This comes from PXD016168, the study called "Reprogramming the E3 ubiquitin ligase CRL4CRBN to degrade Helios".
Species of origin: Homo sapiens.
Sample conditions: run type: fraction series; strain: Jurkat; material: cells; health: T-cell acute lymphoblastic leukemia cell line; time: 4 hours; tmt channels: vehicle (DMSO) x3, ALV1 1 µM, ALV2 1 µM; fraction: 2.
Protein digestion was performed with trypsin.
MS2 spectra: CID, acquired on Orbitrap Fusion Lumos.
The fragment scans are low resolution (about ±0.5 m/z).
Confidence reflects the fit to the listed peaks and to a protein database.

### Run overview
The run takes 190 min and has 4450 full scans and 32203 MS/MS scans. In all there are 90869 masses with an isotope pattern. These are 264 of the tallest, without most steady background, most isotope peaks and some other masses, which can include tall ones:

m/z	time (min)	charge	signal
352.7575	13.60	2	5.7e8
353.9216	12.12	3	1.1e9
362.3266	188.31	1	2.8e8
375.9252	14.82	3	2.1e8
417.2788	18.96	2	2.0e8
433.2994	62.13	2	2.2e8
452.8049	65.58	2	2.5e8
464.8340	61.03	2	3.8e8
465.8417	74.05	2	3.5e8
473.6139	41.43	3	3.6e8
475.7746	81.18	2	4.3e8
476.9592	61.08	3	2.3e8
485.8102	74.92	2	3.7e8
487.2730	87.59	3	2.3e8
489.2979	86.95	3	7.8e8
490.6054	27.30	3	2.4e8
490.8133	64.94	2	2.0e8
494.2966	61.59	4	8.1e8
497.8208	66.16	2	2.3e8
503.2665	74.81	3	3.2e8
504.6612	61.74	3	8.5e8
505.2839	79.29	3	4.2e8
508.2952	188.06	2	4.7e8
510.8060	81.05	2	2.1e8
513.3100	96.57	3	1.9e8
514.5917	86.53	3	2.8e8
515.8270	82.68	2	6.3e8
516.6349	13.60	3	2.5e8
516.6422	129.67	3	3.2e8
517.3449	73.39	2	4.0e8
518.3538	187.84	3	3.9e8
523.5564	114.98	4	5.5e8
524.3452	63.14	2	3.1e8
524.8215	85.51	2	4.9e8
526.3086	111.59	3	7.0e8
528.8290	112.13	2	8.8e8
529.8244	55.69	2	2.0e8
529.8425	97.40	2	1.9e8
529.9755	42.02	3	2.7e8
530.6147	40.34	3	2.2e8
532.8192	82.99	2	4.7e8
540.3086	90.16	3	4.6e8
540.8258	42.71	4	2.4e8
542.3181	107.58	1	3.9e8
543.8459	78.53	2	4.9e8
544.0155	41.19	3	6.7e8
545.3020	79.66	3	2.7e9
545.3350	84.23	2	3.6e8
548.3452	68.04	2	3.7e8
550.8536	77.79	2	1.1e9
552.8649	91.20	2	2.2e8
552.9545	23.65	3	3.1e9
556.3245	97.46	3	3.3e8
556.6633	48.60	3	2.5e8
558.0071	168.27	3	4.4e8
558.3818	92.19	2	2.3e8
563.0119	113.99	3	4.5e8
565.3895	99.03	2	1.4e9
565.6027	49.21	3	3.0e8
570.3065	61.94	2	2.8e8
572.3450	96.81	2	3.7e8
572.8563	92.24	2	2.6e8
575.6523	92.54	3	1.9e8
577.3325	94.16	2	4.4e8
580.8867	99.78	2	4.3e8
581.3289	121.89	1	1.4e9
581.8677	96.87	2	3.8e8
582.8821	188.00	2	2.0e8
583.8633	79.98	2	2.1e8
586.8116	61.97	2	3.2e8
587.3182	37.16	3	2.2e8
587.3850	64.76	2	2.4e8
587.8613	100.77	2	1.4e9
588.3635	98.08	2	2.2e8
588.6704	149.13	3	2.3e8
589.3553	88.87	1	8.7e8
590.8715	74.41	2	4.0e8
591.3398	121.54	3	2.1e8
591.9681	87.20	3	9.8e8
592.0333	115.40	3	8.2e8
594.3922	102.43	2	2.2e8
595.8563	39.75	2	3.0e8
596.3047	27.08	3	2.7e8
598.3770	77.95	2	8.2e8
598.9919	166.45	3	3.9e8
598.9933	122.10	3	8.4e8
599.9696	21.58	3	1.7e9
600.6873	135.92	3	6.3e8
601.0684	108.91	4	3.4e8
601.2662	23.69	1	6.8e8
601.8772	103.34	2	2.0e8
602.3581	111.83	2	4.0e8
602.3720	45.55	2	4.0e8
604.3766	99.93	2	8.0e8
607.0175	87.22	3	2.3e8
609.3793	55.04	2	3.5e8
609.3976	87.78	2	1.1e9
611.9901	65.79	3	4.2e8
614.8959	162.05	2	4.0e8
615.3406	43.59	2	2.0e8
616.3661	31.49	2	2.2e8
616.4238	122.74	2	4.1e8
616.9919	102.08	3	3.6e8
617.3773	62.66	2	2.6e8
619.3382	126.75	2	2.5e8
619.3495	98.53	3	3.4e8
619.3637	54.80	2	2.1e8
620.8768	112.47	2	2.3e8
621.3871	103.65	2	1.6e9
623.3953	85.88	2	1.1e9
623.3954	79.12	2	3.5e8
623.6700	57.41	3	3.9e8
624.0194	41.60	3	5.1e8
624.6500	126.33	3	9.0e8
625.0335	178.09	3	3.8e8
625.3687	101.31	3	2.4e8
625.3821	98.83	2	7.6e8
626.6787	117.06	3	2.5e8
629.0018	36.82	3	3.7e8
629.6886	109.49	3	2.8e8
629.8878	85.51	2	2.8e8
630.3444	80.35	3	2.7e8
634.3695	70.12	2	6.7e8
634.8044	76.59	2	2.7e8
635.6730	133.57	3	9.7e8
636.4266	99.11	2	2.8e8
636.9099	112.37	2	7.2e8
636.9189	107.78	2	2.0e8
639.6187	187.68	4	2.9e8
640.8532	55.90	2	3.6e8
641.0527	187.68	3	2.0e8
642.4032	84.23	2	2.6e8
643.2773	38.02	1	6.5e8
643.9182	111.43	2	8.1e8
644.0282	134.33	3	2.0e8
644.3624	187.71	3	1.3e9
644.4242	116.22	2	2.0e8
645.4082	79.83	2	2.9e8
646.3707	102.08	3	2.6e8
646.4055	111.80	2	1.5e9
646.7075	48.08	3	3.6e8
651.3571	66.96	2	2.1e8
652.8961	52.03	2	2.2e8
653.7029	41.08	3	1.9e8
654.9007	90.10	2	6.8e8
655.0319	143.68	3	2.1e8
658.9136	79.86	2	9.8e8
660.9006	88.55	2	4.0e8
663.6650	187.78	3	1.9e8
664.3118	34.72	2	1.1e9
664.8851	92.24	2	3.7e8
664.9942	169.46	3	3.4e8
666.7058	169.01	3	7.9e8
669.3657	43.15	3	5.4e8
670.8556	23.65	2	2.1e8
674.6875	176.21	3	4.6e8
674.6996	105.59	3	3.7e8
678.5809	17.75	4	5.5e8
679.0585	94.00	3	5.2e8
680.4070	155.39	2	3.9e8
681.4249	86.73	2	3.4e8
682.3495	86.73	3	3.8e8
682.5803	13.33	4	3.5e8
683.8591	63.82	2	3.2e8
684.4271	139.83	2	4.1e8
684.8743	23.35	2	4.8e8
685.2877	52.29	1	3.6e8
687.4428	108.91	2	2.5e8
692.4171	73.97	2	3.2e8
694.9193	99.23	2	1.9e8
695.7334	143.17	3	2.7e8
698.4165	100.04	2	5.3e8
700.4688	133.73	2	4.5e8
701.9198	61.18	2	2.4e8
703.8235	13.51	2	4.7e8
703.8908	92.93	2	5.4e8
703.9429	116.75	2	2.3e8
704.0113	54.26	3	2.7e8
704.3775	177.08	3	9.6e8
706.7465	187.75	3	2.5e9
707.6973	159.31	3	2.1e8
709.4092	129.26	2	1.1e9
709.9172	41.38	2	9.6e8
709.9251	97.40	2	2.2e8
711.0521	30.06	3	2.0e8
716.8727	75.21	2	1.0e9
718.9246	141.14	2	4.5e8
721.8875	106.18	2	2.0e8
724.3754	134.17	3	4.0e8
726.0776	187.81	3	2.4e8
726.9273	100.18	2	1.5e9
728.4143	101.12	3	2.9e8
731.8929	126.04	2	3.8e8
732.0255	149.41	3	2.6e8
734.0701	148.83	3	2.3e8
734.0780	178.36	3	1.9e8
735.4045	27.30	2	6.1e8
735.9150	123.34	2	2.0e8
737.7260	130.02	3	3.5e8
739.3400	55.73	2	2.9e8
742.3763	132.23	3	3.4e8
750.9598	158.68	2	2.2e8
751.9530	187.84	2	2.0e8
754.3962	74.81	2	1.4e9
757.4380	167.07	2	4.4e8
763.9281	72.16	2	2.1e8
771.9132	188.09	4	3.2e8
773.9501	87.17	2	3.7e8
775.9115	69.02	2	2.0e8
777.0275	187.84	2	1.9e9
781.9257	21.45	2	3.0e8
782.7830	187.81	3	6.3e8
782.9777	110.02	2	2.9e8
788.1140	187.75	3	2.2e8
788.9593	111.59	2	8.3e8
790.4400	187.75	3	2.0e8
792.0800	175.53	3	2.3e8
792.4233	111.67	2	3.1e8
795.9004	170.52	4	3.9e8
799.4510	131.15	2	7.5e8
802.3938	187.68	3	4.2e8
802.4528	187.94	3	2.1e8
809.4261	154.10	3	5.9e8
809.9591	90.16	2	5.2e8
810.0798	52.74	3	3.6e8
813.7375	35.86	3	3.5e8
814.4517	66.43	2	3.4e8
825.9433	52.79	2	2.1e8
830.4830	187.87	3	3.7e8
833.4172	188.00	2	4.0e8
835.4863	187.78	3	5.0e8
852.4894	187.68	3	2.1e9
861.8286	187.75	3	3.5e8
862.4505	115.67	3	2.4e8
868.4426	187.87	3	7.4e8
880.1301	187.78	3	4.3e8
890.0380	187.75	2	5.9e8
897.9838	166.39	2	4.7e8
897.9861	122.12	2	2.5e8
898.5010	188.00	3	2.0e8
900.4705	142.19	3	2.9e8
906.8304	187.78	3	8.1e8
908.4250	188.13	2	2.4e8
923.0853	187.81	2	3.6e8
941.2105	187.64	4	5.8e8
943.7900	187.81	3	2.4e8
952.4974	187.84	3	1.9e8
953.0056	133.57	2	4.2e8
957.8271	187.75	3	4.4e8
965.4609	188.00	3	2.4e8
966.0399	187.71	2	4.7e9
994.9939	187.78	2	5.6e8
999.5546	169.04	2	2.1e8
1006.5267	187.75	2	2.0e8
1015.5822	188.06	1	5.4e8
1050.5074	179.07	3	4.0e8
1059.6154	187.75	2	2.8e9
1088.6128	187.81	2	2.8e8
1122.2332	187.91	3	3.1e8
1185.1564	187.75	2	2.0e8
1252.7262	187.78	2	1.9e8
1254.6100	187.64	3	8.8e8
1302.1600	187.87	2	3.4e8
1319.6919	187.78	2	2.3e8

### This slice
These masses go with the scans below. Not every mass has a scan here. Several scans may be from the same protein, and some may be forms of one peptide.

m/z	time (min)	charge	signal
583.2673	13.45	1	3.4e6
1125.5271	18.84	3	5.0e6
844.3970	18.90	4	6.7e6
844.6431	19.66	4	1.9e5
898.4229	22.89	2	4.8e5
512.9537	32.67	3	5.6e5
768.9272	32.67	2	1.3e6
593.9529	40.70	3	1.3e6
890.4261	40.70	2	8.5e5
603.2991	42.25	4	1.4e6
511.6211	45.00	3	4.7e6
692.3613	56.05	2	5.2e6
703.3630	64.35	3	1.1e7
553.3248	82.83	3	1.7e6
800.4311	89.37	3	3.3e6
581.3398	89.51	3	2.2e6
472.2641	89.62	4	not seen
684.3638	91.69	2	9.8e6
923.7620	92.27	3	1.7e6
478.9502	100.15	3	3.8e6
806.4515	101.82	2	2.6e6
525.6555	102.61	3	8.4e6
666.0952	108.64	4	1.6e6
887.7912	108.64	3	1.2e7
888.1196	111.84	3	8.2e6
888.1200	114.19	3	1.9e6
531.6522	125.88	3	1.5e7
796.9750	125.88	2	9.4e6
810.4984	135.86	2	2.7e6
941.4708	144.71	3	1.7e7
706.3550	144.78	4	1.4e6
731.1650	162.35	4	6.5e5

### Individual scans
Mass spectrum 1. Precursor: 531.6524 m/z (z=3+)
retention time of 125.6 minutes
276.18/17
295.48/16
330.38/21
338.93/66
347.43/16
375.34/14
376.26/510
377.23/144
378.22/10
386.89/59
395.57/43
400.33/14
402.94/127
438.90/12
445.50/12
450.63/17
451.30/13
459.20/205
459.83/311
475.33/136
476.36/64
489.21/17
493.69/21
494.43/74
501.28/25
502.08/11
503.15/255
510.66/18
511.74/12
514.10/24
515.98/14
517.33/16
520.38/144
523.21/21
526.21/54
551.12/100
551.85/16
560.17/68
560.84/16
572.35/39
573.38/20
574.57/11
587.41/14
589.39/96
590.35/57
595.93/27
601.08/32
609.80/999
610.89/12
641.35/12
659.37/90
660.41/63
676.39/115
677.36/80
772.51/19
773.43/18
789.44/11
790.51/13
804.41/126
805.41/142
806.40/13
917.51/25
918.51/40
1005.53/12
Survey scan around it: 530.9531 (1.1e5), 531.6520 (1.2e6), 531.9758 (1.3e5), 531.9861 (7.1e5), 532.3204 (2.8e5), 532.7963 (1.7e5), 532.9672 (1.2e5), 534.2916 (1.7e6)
Peak annotations: 376.26 -> y1 | 377.23 -> y1+i | 402.94 -> b5(2+) | 459.20 -> y6(2+) or b6(2+) | 475.33 -> y2 | 501.28 -> a3 | 503.15 -> b7(2+) | 572.35 -> y3-17 | 573.38 -> y3-17+i | 589.39 -> y3 | 609.80 -> b9(2+) | 659.37 -> y4-17 or b4-17 | 676.39 -> y4 or b4 | 804.41 -> b5
Proposed sequence: [TMT6plex]-GLEFQISNVK[TMT6plex]
P(correct): 99%
Also possible: n/a
From: Nuclear valosin-containing protein-like (NVL, O15381)

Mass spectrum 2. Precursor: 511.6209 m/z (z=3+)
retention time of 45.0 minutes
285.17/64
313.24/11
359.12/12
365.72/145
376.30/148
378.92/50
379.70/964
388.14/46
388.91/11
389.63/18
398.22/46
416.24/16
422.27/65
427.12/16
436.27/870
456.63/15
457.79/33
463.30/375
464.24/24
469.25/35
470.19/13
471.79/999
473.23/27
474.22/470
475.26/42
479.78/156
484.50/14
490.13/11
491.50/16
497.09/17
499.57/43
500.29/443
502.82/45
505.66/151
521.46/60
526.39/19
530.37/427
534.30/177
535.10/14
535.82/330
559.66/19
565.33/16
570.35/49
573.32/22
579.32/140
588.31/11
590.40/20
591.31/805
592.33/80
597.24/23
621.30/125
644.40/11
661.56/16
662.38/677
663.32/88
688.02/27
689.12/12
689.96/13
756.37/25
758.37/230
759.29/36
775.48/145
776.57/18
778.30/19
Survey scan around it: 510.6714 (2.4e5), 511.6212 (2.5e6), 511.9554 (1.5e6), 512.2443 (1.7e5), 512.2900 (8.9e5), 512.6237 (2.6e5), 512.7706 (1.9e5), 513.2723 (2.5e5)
Peak annotations: 376.30 -> y1 | 379.70 -> b4(2+) | 388.14 -> y6(2+) | 436.27 -> b5(2+) | 463.30 -> y2 | 464.24 -> y2+i | 471.79 -> b6(2+) | 474.22 -> b2 | 475.26 -> b2+i | 500.29 -> b7(2+) | 505.66 -> parent-18(3+) | 530.37 -> y8(2+) | 534.30 -> y3 | 535.82 -> b8(2+) | 573.32 -> y4-18 | 591.31 -> y4 | 592.33 -> y4+i | 621.30 -> b3 | 662.38 -> y5 | 663.32 -> y5+i | 758.37 -> b4 | 759.29 -> b4+i | 775.48 -> y6 | 776.57 -> y6+i
Proposed sequence: [TMT6plex]-EDFHLAGASK[TMT6plex]
P(correct): 99%
Also possible: n/a
From: Outer kinetochore KNL1 complex subunit KNL1 (KNL1, Q8NG31)

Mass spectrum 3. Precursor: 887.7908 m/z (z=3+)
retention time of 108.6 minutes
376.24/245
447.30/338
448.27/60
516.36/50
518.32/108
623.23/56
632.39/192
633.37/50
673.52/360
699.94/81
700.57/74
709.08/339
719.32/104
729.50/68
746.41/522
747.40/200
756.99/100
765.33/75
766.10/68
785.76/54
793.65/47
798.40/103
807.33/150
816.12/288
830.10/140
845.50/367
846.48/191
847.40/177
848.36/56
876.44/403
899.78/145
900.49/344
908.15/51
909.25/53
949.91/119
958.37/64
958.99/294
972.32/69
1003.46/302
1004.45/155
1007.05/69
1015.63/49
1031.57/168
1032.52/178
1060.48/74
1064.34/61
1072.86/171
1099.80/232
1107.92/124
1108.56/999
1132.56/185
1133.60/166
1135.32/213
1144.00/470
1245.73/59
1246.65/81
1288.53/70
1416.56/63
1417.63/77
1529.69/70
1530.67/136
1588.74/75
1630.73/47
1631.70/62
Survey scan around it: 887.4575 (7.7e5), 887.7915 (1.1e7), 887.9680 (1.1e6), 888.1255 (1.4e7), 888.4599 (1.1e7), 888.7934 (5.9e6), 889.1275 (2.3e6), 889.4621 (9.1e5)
Peak annotations: 376.24 -> y1 | 447.30 -> y2 | 448.27 -> y2+i | 516.36 -> y7(2+) | 518.32 -> y3 | 632.39 -> y4 | 633.37 -> y4+i | 673.52 -> b15(2+) | 699.94 -> b16-18(2+) | 709.08 -> b16(2+) | 719.32 -> b6 | 746.41 -> y5 | 747.40 -> y5+i | 765.33 -> b17(2+) | 807.33 -> b18-18(2+) or b18-17(2+) | 816.12 -> b18(2+) | 830.10 -> y15(2+) | 845.50 -> y6 | 846.48 -> y6+i | 876.44 -> a9 | 908.15 -> y17(2+) | 949.91 -> b20-18(2+) or b20-17(2+) | 958.37 -> b20(2+) | 1003.46 -> b10 | 1004.45 -> b10+i | 1015.63 -> b21(2+) | 1031.57 -> y7 | 1032.52 -> a11 | 1060.48 -> b11 | 1072.86 -> b22(2+) | 1107.92 -> b23(2+) | 1132.56 -> y8 | 1133.60 -> y8+i | 1144.00 -> b24(2+) | 1245.73 -> y9 | 1288.53 -> b14 | 1416.56 -> b16 | 1529.69 -> b17 | 1630.73 -> b18
Proposed sequence: [TMT6plex]-SGGC[Carbamidomethyl]GAGAGVGGGNGALTWVNNAAK[TMT6plex]
P(correct): 99%
Also possible: n/a
From: a variant or close relative of DNA topoisomerase 2-beta (TOP2B, Q02880)

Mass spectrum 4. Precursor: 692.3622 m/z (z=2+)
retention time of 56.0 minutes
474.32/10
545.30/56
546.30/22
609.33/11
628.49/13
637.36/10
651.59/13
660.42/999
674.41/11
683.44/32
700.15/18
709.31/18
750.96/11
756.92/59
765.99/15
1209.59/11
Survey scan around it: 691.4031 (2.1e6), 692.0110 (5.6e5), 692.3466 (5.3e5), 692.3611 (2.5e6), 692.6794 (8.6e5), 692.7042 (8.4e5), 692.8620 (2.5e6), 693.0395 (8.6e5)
Peak annotations: 474.32 -> b2 | 637.36 -> b3 | 683.44 -> parent-18(2+)
Proposed sequence: [TMT6plex]-DEYM[Oxidation]VNLVR
P(correct): 90%
Also possible: n/a
From: Large ribosomal subunit protein mL39 (MRPL39, Q9NYK5)

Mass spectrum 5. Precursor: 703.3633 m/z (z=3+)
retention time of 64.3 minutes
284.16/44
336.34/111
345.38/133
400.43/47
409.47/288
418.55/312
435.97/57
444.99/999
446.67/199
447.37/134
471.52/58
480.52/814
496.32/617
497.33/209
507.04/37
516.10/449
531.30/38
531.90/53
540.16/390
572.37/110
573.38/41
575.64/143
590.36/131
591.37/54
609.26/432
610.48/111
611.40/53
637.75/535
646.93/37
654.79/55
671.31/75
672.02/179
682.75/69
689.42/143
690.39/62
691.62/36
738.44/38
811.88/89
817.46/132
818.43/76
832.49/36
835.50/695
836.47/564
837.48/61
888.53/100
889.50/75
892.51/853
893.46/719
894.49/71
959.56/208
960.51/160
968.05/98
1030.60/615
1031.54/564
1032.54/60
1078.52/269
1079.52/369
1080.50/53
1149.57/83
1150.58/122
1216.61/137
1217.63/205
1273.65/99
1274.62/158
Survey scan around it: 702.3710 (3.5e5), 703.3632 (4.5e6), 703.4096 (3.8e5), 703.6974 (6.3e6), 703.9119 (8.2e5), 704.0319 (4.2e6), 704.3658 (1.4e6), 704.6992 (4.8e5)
Peak annotations: 345.38 -> b5(2+) | 409.47 -> b6(2+) or y7-18(2+) | 418.55 -> y7(2+) | 444.99 -> b7(2+) | 480.52 -> b8(2+) | 496.32 -> y4 | 497.33 -> y4+i | 516.10 -> b9(2+) | 540.16 -> y9(2+) | 572.37 -> b4-18 | 573.38 -> b4-18+i | 575.64 -> y10(2+) | 590.36 -> b4 | 609.26 -> y5 or b10(2+) | 637.75 -> b11(2+) | 671.31 -> b5-18 | 689.42 -> b5 | 690.39 -> b5+i | 738.44 -> y6 | 817.46 -> b6 | 835.50 -> y7 | 888.53 -> b7 | 892.51 -> y8 | 959.56 -> b8 | 960.51 -> b8+i | 1030.60 -> b9 | 1078.52 -> y9 | 1149.57 -> y10 | 1216.61 -> b10 | 1273.65 -> b11
Proposed sequence: [TMT6plex]-TDGSVQAAAWGPELPSHR
P(correct): 99%
Also possible: n/a
From: Holliday junction recognition protein (HJURP, Q8NCD3)

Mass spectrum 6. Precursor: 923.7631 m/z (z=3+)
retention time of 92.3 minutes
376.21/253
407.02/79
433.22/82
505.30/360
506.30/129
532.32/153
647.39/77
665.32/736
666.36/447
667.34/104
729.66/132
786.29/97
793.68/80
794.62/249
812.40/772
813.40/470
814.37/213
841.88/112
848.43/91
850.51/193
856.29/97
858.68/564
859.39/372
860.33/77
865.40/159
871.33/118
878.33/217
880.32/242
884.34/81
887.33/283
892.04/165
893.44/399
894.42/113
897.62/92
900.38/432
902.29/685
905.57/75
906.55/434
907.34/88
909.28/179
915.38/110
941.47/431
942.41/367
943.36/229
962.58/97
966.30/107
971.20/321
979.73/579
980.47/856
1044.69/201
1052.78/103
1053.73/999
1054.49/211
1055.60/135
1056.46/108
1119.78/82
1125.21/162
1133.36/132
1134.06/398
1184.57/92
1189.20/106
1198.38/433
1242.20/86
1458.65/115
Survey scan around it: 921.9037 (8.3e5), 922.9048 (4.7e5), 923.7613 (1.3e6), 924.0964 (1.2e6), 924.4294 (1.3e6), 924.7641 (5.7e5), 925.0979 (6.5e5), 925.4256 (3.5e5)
Peak annotations: 376.21 -> y1 | 407.02 -> y4(2+) | 505.30 -> y2 | 506.30 -> y2+i | 647.39 -> y3-18 | 665.32 -> y3 | 729.66 -> b11(2+) | 812.40 -> y4 | 813.40 -> y4+i | 858.68 -> b13(2+) | 915.38 -> b14(2+) | 941.47 -> y5 | 979.73 -> b15(2+) | 1054.49 -> y6 | 1055.60 -> y6+i | 1133.36 -> b17(2+) | 1184.57 -> y16(2+)
Proposed sequence: C[Carbamidomethyl]QLLQQHEEYQEELEFC[Carbamidomethyl]EK[TMT6plex]
P(correct): 99%
Also possible: n/a
From: Hsp70-binding protein 1 (HSPBP1, Q9NZL4)

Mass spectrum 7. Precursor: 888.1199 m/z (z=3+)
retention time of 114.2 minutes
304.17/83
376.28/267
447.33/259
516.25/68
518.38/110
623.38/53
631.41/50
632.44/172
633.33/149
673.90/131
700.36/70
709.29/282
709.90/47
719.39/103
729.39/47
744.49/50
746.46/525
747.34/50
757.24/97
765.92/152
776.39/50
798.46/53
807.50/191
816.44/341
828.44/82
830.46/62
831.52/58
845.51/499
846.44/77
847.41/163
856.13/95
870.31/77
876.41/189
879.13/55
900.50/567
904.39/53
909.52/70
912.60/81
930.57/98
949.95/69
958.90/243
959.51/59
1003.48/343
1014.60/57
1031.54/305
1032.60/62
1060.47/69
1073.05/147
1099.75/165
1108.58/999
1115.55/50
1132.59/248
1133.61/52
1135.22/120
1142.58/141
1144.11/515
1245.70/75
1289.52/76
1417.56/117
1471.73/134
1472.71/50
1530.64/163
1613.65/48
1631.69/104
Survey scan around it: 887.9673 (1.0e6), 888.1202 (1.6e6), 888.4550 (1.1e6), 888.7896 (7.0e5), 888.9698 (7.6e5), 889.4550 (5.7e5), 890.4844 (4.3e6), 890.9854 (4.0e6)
Relative to scan 3, this peptide measures about 0.99 Da heavier. Shared peaks include scan 3's y4, y5, y6, y7, y7(2+), y8, y9 and y15(2+).
Peak annotations: 376.28 -> y1 | 447.33 -> y2 | 516.25 -> y7(2+) | 518.38 -> y3 | 623.38 -> y9(2+) | 632.44 -> y4 | 673.90 -> b15(2+) | 700.36 -> b16-18(2+) | 709.29 -> b16(2+) | 719.39 -> b6 | 729.39 -> y5-17 | 746.46 -> y5 | 747.34 -> y5+i | 765.92 -> b17(2+) | 776.39 -> b7 | 807.50 -> b18-18(2+) | 816.44 -> b18(2+) | 828.44 -> y6-17 | 830.46 -> y15(2+) | 845.51 -> y6 | 846.44 -> y6+i | 847.41 -> b8 | 876.41 -> a9 | 900.50 -> b19-18(2+) | 904.39 -> b9 | 909.52 -> b19(2+) | 949.95 -> b20-18(2+) | 958.90 -> b20(2+) | 1003.48 -> b10 | 1014.60 -> y7-17 | 1031.54 -> y7 | 1032.60 -> y7+i | 1060.47 -> b11 | 1073.05 -> b22(2+) | 1099.75 -> b23-18(2+) | 1108.58 -> b23(2+) | 1115.55 -> y8-17 | 1132.59 -> y8 | 1133.61 -> y8+i | 1135.22 -> b24-18(2+) | 1144.11 -> b24(2+) | 1245.70 -> y9 | 1289.52 -> b14 | 1417.56 -> b16 | 1530.64 -> b17 | 1631.69 -> b18
Proposed sequence: [TMT6plex]-SGGC[Carbamidomethyl]GAGAGVGGGN[Deamidated]GALTWVNNAAK[TMT6plex]
P(correct): 90%
Also possible: n/a
From: a variant or close relative of DNA topoisomerase 2-beta (TOP2B, Q02880)

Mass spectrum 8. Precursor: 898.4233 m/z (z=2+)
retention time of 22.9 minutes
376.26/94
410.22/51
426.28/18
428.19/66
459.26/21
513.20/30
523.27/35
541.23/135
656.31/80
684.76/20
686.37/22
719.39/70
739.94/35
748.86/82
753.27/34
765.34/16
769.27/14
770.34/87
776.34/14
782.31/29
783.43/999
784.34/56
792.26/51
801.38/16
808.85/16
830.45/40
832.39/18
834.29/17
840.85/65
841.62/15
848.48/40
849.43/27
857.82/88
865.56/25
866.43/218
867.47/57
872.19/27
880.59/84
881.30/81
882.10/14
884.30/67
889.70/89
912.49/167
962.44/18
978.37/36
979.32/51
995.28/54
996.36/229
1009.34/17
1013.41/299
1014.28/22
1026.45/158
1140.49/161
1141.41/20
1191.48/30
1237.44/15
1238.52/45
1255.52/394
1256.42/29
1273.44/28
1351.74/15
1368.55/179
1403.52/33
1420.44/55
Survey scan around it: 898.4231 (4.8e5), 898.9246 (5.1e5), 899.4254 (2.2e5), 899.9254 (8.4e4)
Peak annotations: 376.26 -> y1 | 410.22 -> b4-18 | 428.19 -> b4 | 513.20 -> a5 | 541.23 -> b5 | 656.31 -> b6 | 686.37 -> y3 | 748.86 -> y10(2+) | 753.27 -> b7-17 | 770.34 -> b7 | 783.43 -> y4 | 784.34 -> y4+i | 792.26 -> y11(2+) | 840.85 -> y12(2+) | 866.43 -> b8-18 | 884.30 -> b8 | 889.70 -> parent-18(2+) | 912.49 -> y5 | 995.28 -> b9-18 | 996.36 -> b9-17 | 1013.41 -> b9 | 1014.28 -> b9+i | 1026.45 -> y6 | 1140.49 -> y7 | 1141.41 -> y7+i | 1238.52 -> y8-17 | 1255.52 -> y8 | 1273.44 -> b11 | 1368.55 -> y9 | 1403.52 -> b12-17 | 1420.44 -> b12
Proposed sequence: DPSQIDNNEPYM[Oxidation]K[TMT6plex]
P(correct): 99%
Also possible: n/a
From: Eukaryotic translation initiation factor 3 subunit I (EIF3I, Q13347)

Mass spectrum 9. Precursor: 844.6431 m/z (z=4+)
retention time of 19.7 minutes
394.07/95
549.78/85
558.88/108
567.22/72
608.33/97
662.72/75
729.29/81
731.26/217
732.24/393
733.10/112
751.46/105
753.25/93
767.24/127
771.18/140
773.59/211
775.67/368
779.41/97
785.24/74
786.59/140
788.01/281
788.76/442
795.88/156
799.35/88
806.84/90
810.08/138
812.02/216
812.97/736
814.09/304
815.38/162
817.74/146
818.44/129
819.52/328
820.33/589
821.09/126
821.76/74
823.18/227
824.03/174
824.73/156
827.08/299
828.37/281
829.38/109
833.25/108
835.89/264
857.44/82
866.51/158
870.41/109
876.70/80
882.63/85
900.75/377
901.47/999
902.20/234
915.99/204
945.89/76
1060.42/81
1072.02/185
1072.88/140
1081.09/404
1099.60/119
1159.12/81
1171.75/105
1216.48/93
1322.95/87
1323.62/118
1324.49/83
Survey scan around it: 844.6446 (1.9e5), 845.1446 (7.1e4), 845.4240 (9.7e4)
Peak annotations: 729.29 -> b5 | 732.24 -> y6 | 733.10 -> y6+i | 786.59 -> b6 | 788.76 -> y15(2+) | 823.18 -> b15(2+) | 857.44 -> b7 | 866.51 -> y16(2+) | 900.75 -> b16(2+) | 915.99 -> y17(2+) | 1081.09 -> y20(2+) | 1099.60 -> b20(2+) or b10-17 | 1159.12 -> y22(2+) | 1171.75 -> b22(2+) | 1216.48 -> y23(2+) | 1322.95 -> b25(2+)
Proposed sequence: [TMT6plex]-QGNSLGASDGVDNTVRPGDQGSSSQPN[Deamidated]SEER
P(correct): 50%
Also possible: [TMT6plex]-QGNSLGASDGVDNTVRPGDQGSSSQ[Deamidated]PNSEER (10%); [TMT6plex]-QGNSLGASDGVDN[Deamidated]TVRPGDQGSSSQPNSEER (5%)
The peaks do not settle the modification site.
From: Holliday junction recognition protein (HJURP, Q8NCD3), if the peptide is right

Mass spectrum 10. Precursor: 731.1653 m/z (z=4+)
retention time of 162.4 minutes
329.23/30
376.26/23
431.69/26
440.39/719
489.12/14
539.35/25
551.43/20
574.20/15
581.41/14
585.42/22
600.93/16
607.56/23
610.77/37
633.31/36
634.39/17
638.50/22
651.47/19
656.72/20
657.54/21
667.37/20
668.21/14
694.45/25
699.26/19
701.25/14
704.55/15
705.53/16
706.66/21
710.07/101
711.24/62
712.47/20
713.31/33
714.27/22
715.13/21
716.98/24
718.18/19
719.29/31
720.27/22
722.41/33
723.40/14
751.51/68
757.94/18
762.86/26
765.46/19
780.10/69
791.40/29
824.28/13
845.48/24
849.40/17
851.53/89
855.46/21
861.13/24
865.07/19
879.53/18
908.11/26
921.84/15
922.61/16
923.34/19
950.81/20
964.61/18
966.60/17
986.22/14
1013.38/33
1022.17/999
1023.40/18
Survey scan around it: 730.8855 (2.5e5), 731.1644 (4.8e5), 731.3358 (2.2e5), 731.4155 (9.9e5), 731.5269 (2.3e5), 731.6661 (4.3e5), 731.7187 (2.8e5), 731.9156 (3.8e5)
Peak annotations: 329.23 -> y3 | 440.39 -> y8(2+) | 585.42 -> b3 | 694.45 -> y6-17 | 716.98 -> y13(2+) | 845.48 -> b5 | 851.53 -> b13(2+) | 908.11 -> b14(2+) | 1022.17 -> b16(2+)
Proposed sequence: [TMT6plex]-QQVFIMAATNRPDIIDPAILRPGR
P(correct): 90%
Also possible: n/a
From: Nuclear valosin-containing protein-like (NVL, O15381)

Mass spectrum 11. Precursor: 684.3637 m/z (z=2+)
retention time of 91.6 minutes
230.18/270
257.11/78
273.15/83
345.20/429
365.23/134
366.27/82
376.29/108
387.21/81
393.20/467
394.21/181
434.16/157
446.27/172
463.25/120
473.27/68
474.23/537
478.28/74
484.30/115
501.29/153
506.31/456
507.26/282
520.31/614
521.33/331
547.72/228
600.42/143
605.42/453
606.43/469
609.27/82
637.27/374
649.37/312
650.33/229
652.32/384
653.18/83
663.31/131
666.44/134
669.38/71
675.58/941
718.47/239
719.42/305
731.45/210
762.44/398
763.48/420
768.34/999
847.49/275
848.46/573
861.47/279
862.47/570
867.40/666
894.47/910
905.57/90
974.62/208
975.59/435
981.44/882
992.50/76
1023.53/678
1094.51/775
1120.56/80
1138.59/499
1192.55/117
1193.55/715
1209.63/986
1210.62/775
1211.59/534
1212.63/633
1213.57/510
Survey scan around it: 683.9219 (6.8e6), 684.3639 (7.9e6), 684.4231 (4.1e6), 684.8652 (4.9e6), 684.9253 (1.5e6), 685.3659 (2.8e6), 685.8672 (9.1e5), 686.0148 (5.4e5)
Peak annotations: 257.11 -> y2-17 | 345.20 -> b1 | 387.21 -> y3 | 446.27 -> a2 | 474.23 -> b2 | 484.30 -> y4-17 | 501.29 -> y4 | 600.42 -> y5 | 609.27 -> a3 | 637.27 -> b3 | 675.58 -> parent-18(2+) | 731.45 -> y6 | 768.34 -> b4 | 867.40 -> b5 | 894.47 -> y7 | 981.44 -> b6 | 1023.53 -> y8 | 1094.51 -> b7 | 1193.55 -> b8
Proposed sequence: [TMT6plex]-DEYMVNLVR
P(correct): 99%
Also possible: n/a
From: Large ribosomal subunit protein mL39 (MRPL39, Q9NYK5)

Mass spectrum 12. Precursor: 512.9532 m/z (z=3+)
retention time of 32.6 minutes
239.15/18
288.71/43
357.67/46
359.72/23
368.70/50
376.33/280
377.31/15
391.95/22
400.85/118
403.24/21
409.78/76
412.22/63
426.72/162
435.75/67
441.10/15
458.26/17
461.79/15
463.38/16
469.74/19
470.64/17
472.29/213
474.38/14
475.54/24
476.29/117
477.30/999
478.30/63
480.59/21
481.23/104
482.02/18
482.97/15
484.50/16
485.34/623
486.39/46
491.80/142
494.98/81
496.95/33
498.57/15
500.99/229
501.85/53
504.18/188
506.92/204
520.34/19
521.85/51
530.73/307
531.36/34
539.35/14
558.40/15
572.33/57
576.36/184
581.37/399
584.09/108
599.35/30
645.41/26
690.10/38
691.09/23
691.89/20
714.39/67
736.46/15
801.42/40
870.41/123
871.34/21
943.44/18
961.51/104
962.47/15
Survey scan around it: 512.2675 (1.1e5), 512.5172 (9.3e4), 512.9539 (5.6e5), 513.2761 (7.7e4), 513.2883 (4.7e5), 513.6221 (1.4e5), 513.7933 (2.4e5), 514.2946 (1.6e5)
Peak annotations: 288.71 -> y3(2+) | 357.67 -> b4(2+) | 359.72 -> y4-18(2+) | 368.70 -> y4(2+) | 376.33 -> y1 | 377.31 -> y1+i | 403.24 -> y5-18(2+) | 412.22 -> y5(2+) | 472.29 -> b6-18(2+) | 477.30 -> y2 | 478.30 -> y2+i | 481.23 -> b6(2+) | 506.92 -> parent-18(3+) | 521.85 -> b7-18(2+) | 530.73 -> b7(2+) | 572.33 -> b8-18(2+) | 576.36 -> y3 | 581.37 -> b8(2+) or b3-18 | 599.35 -> b3 | 714.39 -> b4 | 736.46 -> y4 | 801.42 -> b5 | 961.51 -> b6 | 962.47 -> b6+i
Proposed sequence: [TMT6plex]-QQLDSC[Carbamidomethyl]VTK[TMT6plex]
P(correct): 99%
Also possible: n/a
From: Protein FAM136A (FAM136A, Q96C01)

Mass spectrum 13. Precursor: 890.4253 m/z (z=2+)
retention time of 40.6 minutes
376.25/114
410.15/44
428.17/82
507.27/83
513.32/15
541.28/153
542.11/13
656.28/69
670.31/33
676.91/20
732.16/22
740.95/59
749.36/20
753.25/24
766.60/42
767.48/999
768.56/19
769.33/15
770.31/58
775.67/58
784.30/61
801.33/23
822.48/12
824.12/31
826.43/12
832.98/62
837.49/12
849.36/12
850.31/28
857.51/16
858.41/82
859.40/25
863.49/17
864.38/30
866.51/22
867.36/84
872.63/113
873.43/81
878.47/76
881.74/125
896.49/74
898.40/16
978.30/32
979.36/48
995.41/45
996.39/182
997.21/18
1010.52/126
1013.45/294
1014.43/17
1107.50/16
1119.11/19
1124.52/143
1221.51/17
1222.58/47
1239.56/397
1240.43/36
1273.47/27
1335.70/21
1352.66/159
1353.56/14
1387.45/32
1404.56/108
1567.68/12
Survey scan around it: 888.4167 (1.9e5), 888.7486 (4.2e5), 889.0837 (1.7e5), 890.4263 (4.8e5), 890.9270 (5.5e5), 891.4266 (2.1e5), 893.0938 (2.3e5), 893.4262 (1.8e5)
Relative to scan 8, this peptide measures about 16.00 Da lighter. The peaks in common include that scan's b4, b5, b6, b7, b9, b11 and y1. Shifted by that mass: that scan's b12 to 1404.56, y3 to 670.31, y4 to 767.48, y5 to 896.49, y6 to 1010.52.
Peak annotations: 376.25 -> y1 | 410.15 -> b4-18 | 428.17 -> b4 | 507.27 -> y2 | 541.28 -> b5 | 542.11 -> b5+i | 656.28 -> b6 | 670.31 -> y3 | 740.95 -> y10(2+) | 753.25 -> b7-17 | 767.48 -> y4 | 768.56 -> y4+i | 770.31 -> b7 | 784.30 -> y11(2+) | 832.98 -> y12(2+) | 867.36 -> b8-17 | 878.47 -> y5-18 | 881.74 -> parent-18(2+) | 896.49 -> y5 | 995.41 -> b9-18 | 996.39 -> b9-17 | 997.21 -> b9-17+i | 1010.52 -> y6 | 1013.45 -> b9 | 1014.43 -> b9+i | 1124.52 -> y7 | 1222.58 -> y8-17 | 1239.56 -> y8 | 1240.43 -> y8+i | 1273.47 -> b11 | 1335.70 -> y9-17 | 1352.66 -> y9 | 1353.56 -> y9+i | 1387.45 -> b12-17 | 1404.56 -> b12
Proposed sequence: DPSQIDNNEPYMK[TMT6plex]
P(correct): 99%
Also possible: n/a
From: Eukaryotic translation initiation factor 3 subunit I (EIF3I, Q13347)

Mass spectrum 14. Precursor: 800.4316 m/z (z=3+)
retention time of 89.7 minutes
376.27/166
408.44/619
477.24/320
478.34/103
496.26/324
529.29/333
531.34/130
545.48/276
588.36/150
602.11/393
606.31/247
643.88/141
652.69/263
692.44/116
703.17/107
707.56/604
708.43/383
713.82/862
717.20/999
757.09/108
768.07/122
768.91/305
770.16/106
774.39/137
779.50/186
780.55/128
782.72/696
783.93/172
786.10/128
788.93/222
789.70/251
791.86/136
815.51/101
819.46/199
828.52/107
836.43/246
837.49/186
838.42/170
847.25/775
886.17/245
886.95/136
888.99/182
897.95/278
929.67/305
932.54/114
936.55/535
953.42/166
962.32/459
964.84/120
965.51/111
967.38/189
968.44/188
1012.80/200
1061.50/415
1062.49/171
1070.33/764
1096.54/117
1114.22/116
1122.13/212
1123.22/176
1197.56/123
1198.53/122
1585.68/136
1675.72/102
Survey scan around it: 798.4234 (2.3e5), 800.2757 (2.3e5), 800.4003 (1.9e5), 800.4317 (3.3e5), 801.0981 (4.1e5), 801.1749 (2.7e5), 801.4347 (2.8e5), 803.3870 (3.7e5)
Peak annotations: 376.27 -> y1 | 408.44 -> b3(2+) | 477.24 -> y2 | 478.34 -> y2+i | 545.48 -> b5(2+) | 588.36 -> y3-18 | 602.11 -> b6(2+) | 606.31 -> y3 | 652.69 -> b7(2+) | 707.56 -> y4 | 717.20 -> b8(2+) | 782.72 -> b9(2+) | 815.51 -> b3 | 819.46 -> y5-17 | 836.43 -> y5 | 847.25 -> b10(2+) | 897.95 -> b11(2+) or y13-18(2+) | 929.67 -> b4 | 962.32 -> b12(2+) | 967.38 -> y6 | 1012.80 -> b13(2+) | 1096.54 -> y7 | 1197.56 -> y8
Proposed sequence: [TMT6plex]-K[TMT6plex]IDNC[Carbamidomethyl]LTEMETETK[TMT6plex]
P(correct): 99%
Also possible: n/a
From: Outer kinetochore KNL1 complex subunit KNL1 (KNL1, Q8NG31)

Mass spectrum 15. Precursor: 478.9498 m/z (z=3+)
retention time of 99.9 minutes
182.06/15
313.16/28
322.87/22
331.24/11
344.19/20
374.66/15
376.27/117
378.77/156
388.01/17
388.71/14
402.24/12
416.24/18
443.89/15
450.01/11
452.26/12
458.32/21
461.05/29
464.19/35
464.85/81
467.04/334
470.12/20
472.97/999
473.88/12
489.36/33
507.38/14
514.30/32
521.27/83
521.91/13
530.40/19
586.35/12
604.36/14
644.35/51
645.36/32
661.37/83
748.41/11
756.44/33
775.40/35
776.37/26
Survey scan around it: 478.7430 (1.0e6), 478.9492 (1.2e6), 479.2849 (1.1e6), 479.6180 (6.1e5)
Peak annotations: 376.27 -> y1 | 378.77 -> b5-18(2+) or y5-18(2+) | 521.27 -> b8-18(2+) | 661.37 -> y4 or b4
Proposed sequence: [TMT6plex]-LM[Oxidation]NGLGIDK[TMT6plex]
P(correct): 80%
Also possible: n/a
From: Tigger transposable element-derived protein 6 (TIGD6, Q17RP2), if the peptide is right

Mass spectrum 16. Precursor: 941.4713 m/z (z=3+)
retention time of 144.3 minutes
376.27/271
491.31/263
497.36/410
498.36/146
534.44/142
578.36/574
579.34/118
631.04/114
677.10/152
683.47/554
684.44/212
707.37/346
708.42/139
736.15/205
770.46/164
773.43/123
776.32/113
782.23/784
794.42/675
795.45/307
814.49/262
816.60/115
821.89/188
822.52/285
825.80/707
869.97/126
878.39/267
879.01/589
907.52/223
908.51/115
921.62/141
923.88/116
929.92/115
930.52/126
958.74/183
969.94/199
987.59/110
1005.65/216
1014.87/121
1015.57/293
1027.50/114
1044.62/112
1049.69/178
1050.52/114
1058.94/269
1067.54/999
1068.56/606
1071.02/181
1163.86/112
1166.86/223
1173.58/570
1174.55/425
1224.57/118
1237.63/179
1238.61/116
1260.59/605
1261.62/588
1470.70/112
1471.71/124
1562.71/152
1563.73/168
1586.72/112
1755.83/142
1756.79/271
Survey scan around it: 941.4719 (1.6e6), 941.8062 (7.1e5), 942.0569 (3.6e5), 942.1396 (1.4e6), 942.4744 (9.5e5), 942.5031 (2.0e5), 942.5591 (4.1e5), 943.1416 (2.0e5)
Peak annotations: 376.27 -> y1 | 491.31 -> y2 | 497.36 -> b3 | 498.36 -> b3+i | 534.44 -> y7(2+) | 578.36 -> y3 | 579.34 -> y3+i | 631.04 -> b11(2+) | 683.47 -> b5 | 684.44 -> b5+i | 707.37 -> y4 | 708.42 -> y4+i | 736.15 -> b13(2+) | 770.46 -> b6 | 782.23 -> y12(2+) | 794.42 -> y5 | 795.45 -> y5+i | 816.60 -> y13-18(2+) | 821.89 -> b15(2+) | 825.80 -> y13(2+) | 878.39 -> b16(2+) | 907.52 -> y6 | 908.51 -> y6+i | 930.52 -> b7 | 958.74 -> b17(2+) | 987.59 -> b8 | 1014.87 -> b18(2+) | 1044.62 -> b9 | 1049.69 -> b19-18(2+) | 1058.94 -> b19(2+) | 1067.54 -> y7 | 1068.56 -> y7+i | 1163.86 -> y20(2+) | 1166.86 -> b21(2+) | 1173.58 -> b10 | 1174.55 -> b10+i | 1237.63 -> y9 | 1238.61 -> y9+i | 1260.59 -> b11 | 1470.70 -> b13 | 1471.71 -> b13+i | 1562.71 -> y12 | 1563.73 -> y12+i | 1755.83 -> b16
Proposed sequence: [TMT6plex]-APVSVSC[Carbamidomethyl]GGESPLDGIC[Carbamidomethyl]LSESDK[TMT6plex]
P(correct): 99%
Also possible: n/a
From: Transforming acidic coiled-coil-containing protein 1 (TACC1, O75410)

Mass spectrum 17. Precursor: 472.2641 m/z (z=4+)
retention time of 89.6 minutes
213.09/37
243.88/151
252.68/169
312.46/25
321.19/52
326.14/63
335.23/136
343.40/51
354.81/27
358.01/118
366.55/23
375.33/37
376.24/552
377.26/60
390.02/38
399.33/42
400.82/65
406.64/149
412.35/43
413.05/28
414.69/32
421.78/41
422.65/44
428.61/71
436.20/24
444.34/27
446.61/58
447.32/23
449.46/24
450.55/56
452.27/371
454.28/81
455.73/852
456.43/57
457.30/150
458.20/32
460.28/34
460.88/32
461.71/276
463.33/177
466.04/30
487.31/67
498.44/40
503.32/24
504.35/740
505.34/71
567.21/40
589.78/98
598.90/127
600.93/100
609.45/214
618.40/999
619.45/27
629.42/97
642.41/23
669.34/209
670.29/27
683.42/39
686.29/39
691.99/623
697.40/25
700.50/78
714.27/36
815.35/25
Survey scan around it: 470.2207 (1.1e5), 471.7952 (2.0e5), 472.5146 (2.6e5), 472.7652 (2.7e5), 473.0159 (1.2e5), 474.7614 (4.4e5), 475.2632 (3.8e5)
Peak annotations: 252.68 -> y2(2+) | 335.23 -> b4(2+) | 376.24 -> y1 | 377.26 -> y1+i | 406.64 -> y8(3+) | 452.27 -> b6(2+) | 457.30 -> b2 | 458.20 -> b2+i | 504.35 -> y2 | 505.34 -> y2+i | 589.78 -> b8(2+) | 609.45 -> y8(2+) or b9-18(2+) | 618.40 -> b9(2+) | 669.34 -> b4 | 670.29 -> b4+i | 691.99 -> b10(2+)
Proposed sequence: [TMT6plex]-LNPDPHFQGFQK[TMT6plex]
P(correct): 99%
Also possible: n/a
From: Holliday junction recognition protein (HJURP, Q8NCD3)

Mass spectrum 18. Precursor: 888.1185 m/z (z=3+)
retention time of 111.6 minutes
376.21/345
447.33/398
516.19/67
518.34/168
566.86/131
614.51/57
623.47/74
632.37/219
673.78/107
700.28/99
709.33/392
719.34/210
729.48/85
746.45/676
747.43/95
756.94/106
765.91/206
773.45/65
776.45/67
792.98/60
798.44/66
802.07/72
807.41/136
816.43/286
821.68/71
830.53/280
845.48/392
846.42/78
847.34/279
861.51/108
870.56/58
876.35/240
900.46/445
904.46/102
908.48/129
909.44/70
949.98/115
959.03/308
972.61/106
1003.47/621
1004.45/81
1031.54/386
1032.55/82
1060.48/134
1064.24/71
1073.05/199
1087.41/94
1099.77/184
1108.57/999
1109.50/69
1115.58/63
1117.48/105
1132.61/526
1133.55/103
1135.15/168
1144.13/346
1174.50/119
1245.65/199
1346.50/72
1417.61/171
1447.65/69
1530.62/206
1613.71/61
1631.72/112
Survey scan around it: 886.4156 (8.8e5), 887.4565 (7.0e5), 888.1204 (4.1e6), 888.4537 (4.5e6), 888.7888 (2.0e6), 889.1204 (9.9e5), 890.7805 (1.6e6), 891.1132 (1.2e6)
The same precursor as scan 7, but 3 min earlier. The peaks in common include that scan's y5, y6, y7, y7(2+), y8, y9, y9(2+) and y15(2+).
Peak annotations: 376.21 -> y1 | 447.33 -> y2 | 516.19 -> y7(2+) | 518.34 -> y3 | 566.86 -> y8(2+) | 623.47 -> y9(2+) | 632.37 -> y4 | 673.78 -> b15(2+) | 700.28 -> b16-18(2+) | 709.33 -> b16(2+) | 719.34 -> b6 | 729.48 -> y5-17 | 746.45 -> y5 | 747.43 -> y5+i | 756.94 -> b17-18(2+) | 765.91 -> b17(2+) | 773.45 -> y13(2+) | 776.45 -> b7 | 792.98 -> y14-18(2+) | 802.07 -> y14(2+) | 807.41 -> b18-18(2+) | 816.43 -> b18(2+) | 830.53 -> y15(2+) | 845.48 -> y6 | 846.42 -> y6+i | 847.34 -> b8 | 900.46 -> b19-18(2+) | 904.46 -> b9 | 908.48 -> y17(2+) | 949.98 -> b20-18(2+) | 959.03 -> b20(2+) | 972.61 -> y19(2+) | 1003.47 -> b10 | 1004.45 -> b10+i | 1031.54 -> y7 | 1032.55 -> y7+i | 1060.48 -> b11 | 1073.05 -> b22(2+) | 1099.77 -> b23-18(2+) | 1108.57 -> b23(2+) | 1115.58 -> y8-17 | 1117.48 -> b12 | 1132.61 -> y8 | 1133.55 -> y8+i | 1135.15 -> b24-18(2+) | 1144.13 -> b24(2+) | 1174.50 -> b13 | 1245.65 -> y9 | 1346.50 -> b15 | 1417.61 -> b16 | 1530.62 -> b17 | 1613.71 -> b18-18 | 1631.72 -> b18
Proposed sequence: [TMT6plex]-SGGC[Carbamidomethyl]GAGAGVGGGN[Deamidated]GALTWVNNAAK[TMT6plex]
P(correct): 95%
Also possible: n/a
From: a variant or close relative of DNA topoisomerase 2-beta (TOP2B, Q02880)

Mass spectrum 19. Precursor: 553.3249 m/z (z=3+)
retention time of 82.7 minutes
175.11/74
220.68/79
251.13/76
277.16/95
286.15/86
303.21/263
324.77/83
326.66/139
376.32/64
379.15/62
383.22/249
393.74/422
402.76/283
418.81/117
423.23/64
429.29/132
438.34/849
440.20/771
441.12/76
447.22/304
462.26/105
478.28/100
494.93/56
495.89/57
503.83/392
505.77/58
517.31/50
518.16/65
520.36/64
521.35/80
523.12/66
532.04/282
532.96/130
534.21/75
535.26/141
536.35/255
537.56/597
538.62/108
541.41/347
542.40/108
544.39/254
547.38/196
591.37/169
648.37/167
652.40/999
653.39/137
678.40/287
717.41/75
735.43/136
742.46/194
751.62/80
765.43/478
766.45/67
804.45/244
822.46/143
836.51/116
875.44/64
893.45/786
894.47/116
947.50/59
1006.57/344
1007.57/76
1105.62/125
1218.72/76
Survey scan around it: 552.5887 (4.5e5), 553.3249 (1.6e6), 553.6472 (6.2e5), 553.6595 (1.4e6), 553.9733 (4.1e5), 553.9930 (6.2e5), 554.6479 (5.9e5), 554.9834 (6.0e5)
Peak annotations: 175.11 -> y1 | 220.68 -> y3(2+) | 277.16 -> y4(2+) | 286.15 -> y2-17 | 303.21 -> y2 | 324.77 -> b4(2+) | 326.66 -> y5(2+) | 383.22 -> y6(2+) | 402.76 -> b6-18(2+) | 418.81 -> y7(2+) | 423.23 -> y3-17 | 438.34 -> b7-18(2+) | 440.20 -> y3 | 441.12 -> y3+i | 447.22 -> b7(2+) | 462.26 -> y8(2+) | 478.28 -> b2 | 494.93 -> b8-18(2+) | 503.83 -> b8(2+) | 505.77 -> y9(2+) | 535.26 -> y4-18 | 536.35 -> y4-17 | 544.39 -> b9-18(2+) | 547.38 -> parent-18(3+) | 591.37 -> b3 | 648.37 -> b4 | 652.40 -> y5 | 653.39 -> y5+i | 678.40 -> b11(2+) | 717.41 -> b5-18 | 735.43 -> b5 | 742.46 -> b12(2+) | 765.43 -> y6 | 766.45 -> y6+i | 804.45 -> b6-18 | 822.46 -> b6 | 836.51 -> y7 | 875.44 -> b7-18 | 893.45 -> b7 | 894.47 -> b7+i | 1006.57 -> b8 | 1007.57 -> b8+i | 1105.62 -> b9 | 1218.72 -> b10
Proposed sequence: [TMT6plex]-TFIGSSALVIHQR
P(correct): 99%
Also possible: n/a
From: Zinc finger protein with KRAB and SCAN domains 4 (ZKSCAN4, Q969J2)

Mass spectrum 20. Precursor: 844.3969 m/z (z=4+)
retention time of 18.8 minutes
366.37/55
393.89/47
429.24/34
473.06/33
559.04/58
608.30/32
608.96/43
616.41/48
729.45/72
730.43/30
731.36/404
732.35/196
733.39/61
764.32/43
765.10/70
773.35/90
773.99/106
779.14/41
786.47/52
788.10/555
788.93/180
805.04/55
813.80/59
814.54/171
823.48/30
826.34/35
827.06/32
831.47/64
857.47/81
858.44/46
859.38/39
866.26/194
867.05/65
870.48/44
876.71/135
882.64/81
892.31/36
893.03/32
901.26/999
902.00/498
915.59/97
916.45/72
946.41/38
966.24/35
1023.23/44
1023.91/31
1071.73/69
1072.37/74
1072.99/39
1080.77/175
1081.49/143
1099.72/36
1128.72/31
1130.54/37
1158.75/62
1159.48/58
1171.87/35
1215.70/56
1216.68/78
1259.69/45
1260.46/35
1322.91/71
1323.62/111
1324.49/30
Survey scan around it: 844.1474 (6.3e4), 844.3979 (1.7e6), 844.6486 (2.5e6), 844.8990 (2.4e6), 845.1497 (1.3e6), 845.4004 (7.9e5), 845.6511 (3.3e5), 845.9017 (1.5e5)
Peak annotations: 729.45 -> b5 | 730.43 -> b5+i | 731.36 -> y6 | 732.35 -> y6+i | 786.47 -> b6 | 788.10 -> y15(2+) | 857.47 -> b7 | 858.44 -> b7+i | 866.26 -> y16(2+) | 901.26 -> b16(2+) | 915.59 -> y17(2+) | 946.41 -> y8 | 966.24 -> y18(2+) | 1023.23 -> y19(2+) | 1080.77 -> y20(2+) | 1158.75 -> y22(2+) | 1159.48 -> y11-18 | 1215.70 -> b11 | 1259.69 -> y24(2+) | 1323.62 -> y26(2+)
Proposed sequence: [TMT6plex]-QGNSLGASDGVDNTVRPGDQGSSSQPNSEER
P(correct): 99%
Also possible: n/a
From: Holliday junction recognition protein (HJURP, Q8NCD3)

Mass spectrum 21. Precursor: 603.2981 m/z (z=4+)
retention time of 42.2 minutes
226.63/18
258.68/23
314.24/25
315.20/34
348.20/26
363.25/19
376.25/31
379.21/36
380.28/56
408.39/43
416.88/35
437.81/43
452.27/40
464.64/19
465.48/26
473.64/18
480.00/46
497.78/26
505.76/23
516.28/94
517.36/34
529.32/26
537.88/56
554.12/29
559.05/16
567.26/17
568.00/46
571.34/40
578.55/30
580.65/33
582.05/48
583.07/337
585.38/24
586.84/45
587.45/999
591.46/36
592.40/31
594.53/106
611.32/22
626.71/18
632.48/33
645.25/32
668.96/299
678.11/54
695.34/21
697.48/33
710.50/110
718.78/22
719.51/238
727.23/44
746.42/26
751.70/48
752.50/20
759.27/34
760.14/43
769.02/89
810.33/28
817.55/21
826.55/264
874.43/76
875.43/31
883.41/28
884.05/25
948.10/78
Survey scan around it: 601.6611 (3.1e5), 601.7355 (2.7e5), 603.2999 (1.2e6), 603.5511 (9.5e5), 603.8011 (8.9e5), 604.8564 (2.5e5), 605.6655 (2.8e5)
Peak annotations: 379.21 -> y3 | 516.28 -> y4 | 537.88 -> y9(2+) | 587.45 -> b1 | 645.25 -> y5 | 668.96 -> b7(2+) | 710.50 -> b8-18(2+) | 719.51 -> b8(2+) | 759.27 -> y6 | 769.02 -> b9(2+) | 826.55 -> b10(2+)
Proposed sequence: [TMT6plex]-K[TMT6plex]VEW[Dioxidation]TSDTVDNEHM[Oxidation]GR
P(correct): 90%
Also possible: n/a
From: E3 ubiquitin-protein ligase PPP1R11 (PPP1R11, O60927)

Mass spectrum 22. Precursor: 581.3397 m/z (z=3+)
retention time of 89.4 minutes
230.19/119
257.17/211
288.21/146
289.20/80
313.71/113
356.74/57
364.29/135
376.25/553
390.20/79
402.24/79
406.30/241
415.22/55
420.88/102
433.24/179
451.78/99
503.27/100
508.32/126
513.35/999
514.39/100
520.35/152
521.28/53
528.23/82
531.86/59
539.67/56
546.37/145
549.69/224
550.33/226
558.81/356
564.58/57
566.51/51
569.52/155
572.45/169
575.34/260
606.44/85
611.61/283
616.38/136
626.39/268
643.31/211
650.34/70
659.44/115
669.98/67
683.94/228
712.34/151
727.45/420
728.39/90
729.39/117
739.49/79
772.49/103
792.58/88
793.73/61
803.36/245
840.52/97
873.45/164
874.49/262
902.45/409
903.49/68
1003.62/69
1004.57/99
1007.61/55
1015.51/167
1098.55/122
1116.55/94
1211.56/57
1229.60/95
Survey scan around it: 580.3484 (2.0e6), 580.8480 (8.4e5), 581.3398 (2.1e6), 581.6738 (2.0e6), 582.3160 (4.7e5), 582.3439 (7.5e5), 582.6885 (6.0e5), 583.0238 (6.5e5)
Peak annotations: 257.17 -> y2(2+) | 364.29 -> y4(2+) | 376.25 -> y1 | 402.24 -> b5(2+) | 415.22 -> b2 | 420.88 -> y5(2+) | 451.78 -> b6(2+) | 508.32 -> b7(2+) | 513.35 -> y2 | 514.39 -> y2+i | 528.23 -> b3 | 550.33 -> y7(2+) | 558.81 -> b8(2+) | 575.34 -> parent-18(3+) | 606.44 -> b9-18(2+) | 626.39 -> y3 | 643.31 -> b4 | 683.94 -> b10(2+) | 727.45 -> y4 | 803.36 -> b5 | 840.52 -> y5 | 902.45 -> b6 | 903.49 -> b6+i | 1015.51 -> b7 | 1098.55 -> b8-18 | 1116.55 -> b8 | 1211.56 -> b9-18 | 1229.60 -> b9
Proposed sequence: [TMT6plex]-GQLDC[Carbamidomethyl]VITLHK[TMT6plex]
P(correct): 99%
Also possible: n/a
From: Outer kinetochore KNL1 complex subunit KNL1 (KNL1, Q8NG31)

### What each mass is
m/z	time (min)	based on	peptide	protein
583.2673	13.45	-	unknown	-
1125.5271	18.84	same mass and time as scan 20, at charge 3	[TMT6plex]-QGNSLGASDGVDNTVRPGDQGSSSQPNSEER	HJURP
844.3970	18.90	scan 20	[TMT6plex]-QGNSLGASDGVDNTVRPGDQGSSSQPNSEER	HJURP
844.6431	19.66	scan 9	[TMT6plex]-QGNSLGASDGVDNTVRPGDQGSSSQPN[Deamidated]SEER (uncertain)	HJURP, if the peptide is right
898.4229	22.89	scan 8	DPSQIDNNEPYM[Oxidation]K[TMT6plex]	EIF3I
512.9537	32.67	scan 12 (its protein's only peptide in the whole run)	[TMT6plex]-QQLDSC[Carbamidomethyl]VTK[TMT6plex]	FAM136A (rests on one peptide)
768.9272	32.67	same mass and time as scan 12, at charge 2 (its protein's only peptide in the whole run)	[TMT6plex]-QQLDSC[Carbamidomethyl]VTK[TMT6plex]	FAM136A (rests on one peptide)
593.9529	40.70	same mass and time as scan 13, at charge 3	DPSQIDNNEPYMK[TMT6plex]	EIF3I
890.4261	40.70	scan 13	DPSQIDNNEPYMK[TMT6plex]	EIF3I
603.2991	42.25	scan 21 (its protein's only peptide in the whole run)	[TMT6plex]-K[TMT6plex]VEW[Dioxidation]TSDTVDNEHM[Oxidation]GR	PPP1R11 (rests on one peptide)
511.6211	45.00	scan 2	[TMT6plex]-EDFHLAGASK[TMT6plex]	KNL1
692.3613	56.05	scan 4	[TMT6plex]-DEYM[Oxidation]VNLVR	MRPL39
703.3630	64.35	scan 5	[TMT6plex]-TDGSVQAAAWGPELPSHR	HJURP
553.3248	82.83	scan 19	[TMT6plex]-TFIGSSALVIHQR	ZKSCAN4
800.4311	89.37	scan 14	[TMT6plex]-K[TMT6plex]IDNC[Carbamidomethyl]LTEMETETK[TMT6plex]	KNL1
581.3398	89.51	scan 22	[TMT6plex]-GQLDC[Carbamidomethyl]VITLHK[TMT6plex]	KNL1
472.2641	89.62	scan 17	[TMT6plex]-LNPDPHFQGFQK[TMT6plex]	HJURP
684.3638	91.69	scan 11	[TMT6plex]-DEYMVNLVR	MRPL39
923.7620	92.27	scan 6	C[Carbamidomethyl]QLLQQHEEYQEELEFC[Carbamidomethyl]EK[TMT6plex]	HSPBP1
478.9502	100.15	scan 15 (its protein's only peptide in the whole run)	[TMT6plex]-LM[Oxidation]NGLGIDK[TMT6plex] (uncertain)	TIGD6, if the peptide is right (rests on one peptide)
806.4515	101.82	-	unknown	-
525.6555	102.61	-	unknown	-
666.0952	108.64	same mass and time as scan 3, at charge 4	[TMT6plex]-SGGC[Carbamidomethyl]GAGAGVGGGNGALTWVNNAAK[TMT6plex]	a variant or close relative of TOP2B
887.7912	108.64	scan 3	[TMT6plex]-SGGC[Carbamidomethyl]GAGAGVGGGNGALTWVNNAAK[TMT6plex]	a variant or close relative of TOP2B
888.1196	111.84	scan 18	[TMT6plex]-SGGC[Carbamidomethyl]GAGAGVGGGN[Deamidated]GALTWVNNAAK[TMT6plex]	a variant or close relative of TOP2B
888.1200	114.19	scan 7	[TMT6plex]-SGGC[Carbamidomethyl]GAGAGVGGGN[Deamidated]GALTWVNNAAK[TMT6plex]	a variant or close relative of TOP2B
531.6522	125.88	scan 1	[TMT6plex]-GLEFQISNVK[TMT6plex]	NVL
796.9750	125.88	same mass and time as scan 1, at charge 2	[TMT6plex]-GLEFQISNVK[TMT6plex]	NVL
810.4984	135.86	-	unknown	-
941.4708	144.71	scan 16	[TMT6plex]-APVSVSC[Carbamidomethyl]GGESPLDGIC[Carbamidomethyl]LSESDK[TMT6plex]	TACC1
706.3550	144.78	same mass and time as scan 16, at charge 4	[TMT6plex]-APVSVSC[Carbamidomethyl]GGESPLDGIC[Carbamidomethyl]LSESDK[TMT6plex]	TACC1
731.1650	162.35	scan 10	[TMT6plex]-QQVFIMAATNRPDIIDPAILRPGR	NVL

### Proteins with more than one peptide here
- Scans 1 and 10: 2 peptides of Nuclear valosin-containing protein-like (NVL, O15381). These scans cover residues 254-263 and 716-739 of its 856 residues.
- Scans 2, 14 and 22: 3 peptides of Outer kinetochore KNL1 complex subunit KNL1 (KNL1, Q8NG31). These scans cover residues 1132-1141, 1403-1413 and 2047-2060 of its 2342 residues.
- Scans 5, 17 and 20: 3 peptides of Holliday junction recognition protein (HJURP, Q8NCD3). These scans cover residues 90-107, 627-638 and 694-724 of its 748 residues. Scan 9 may belong here too.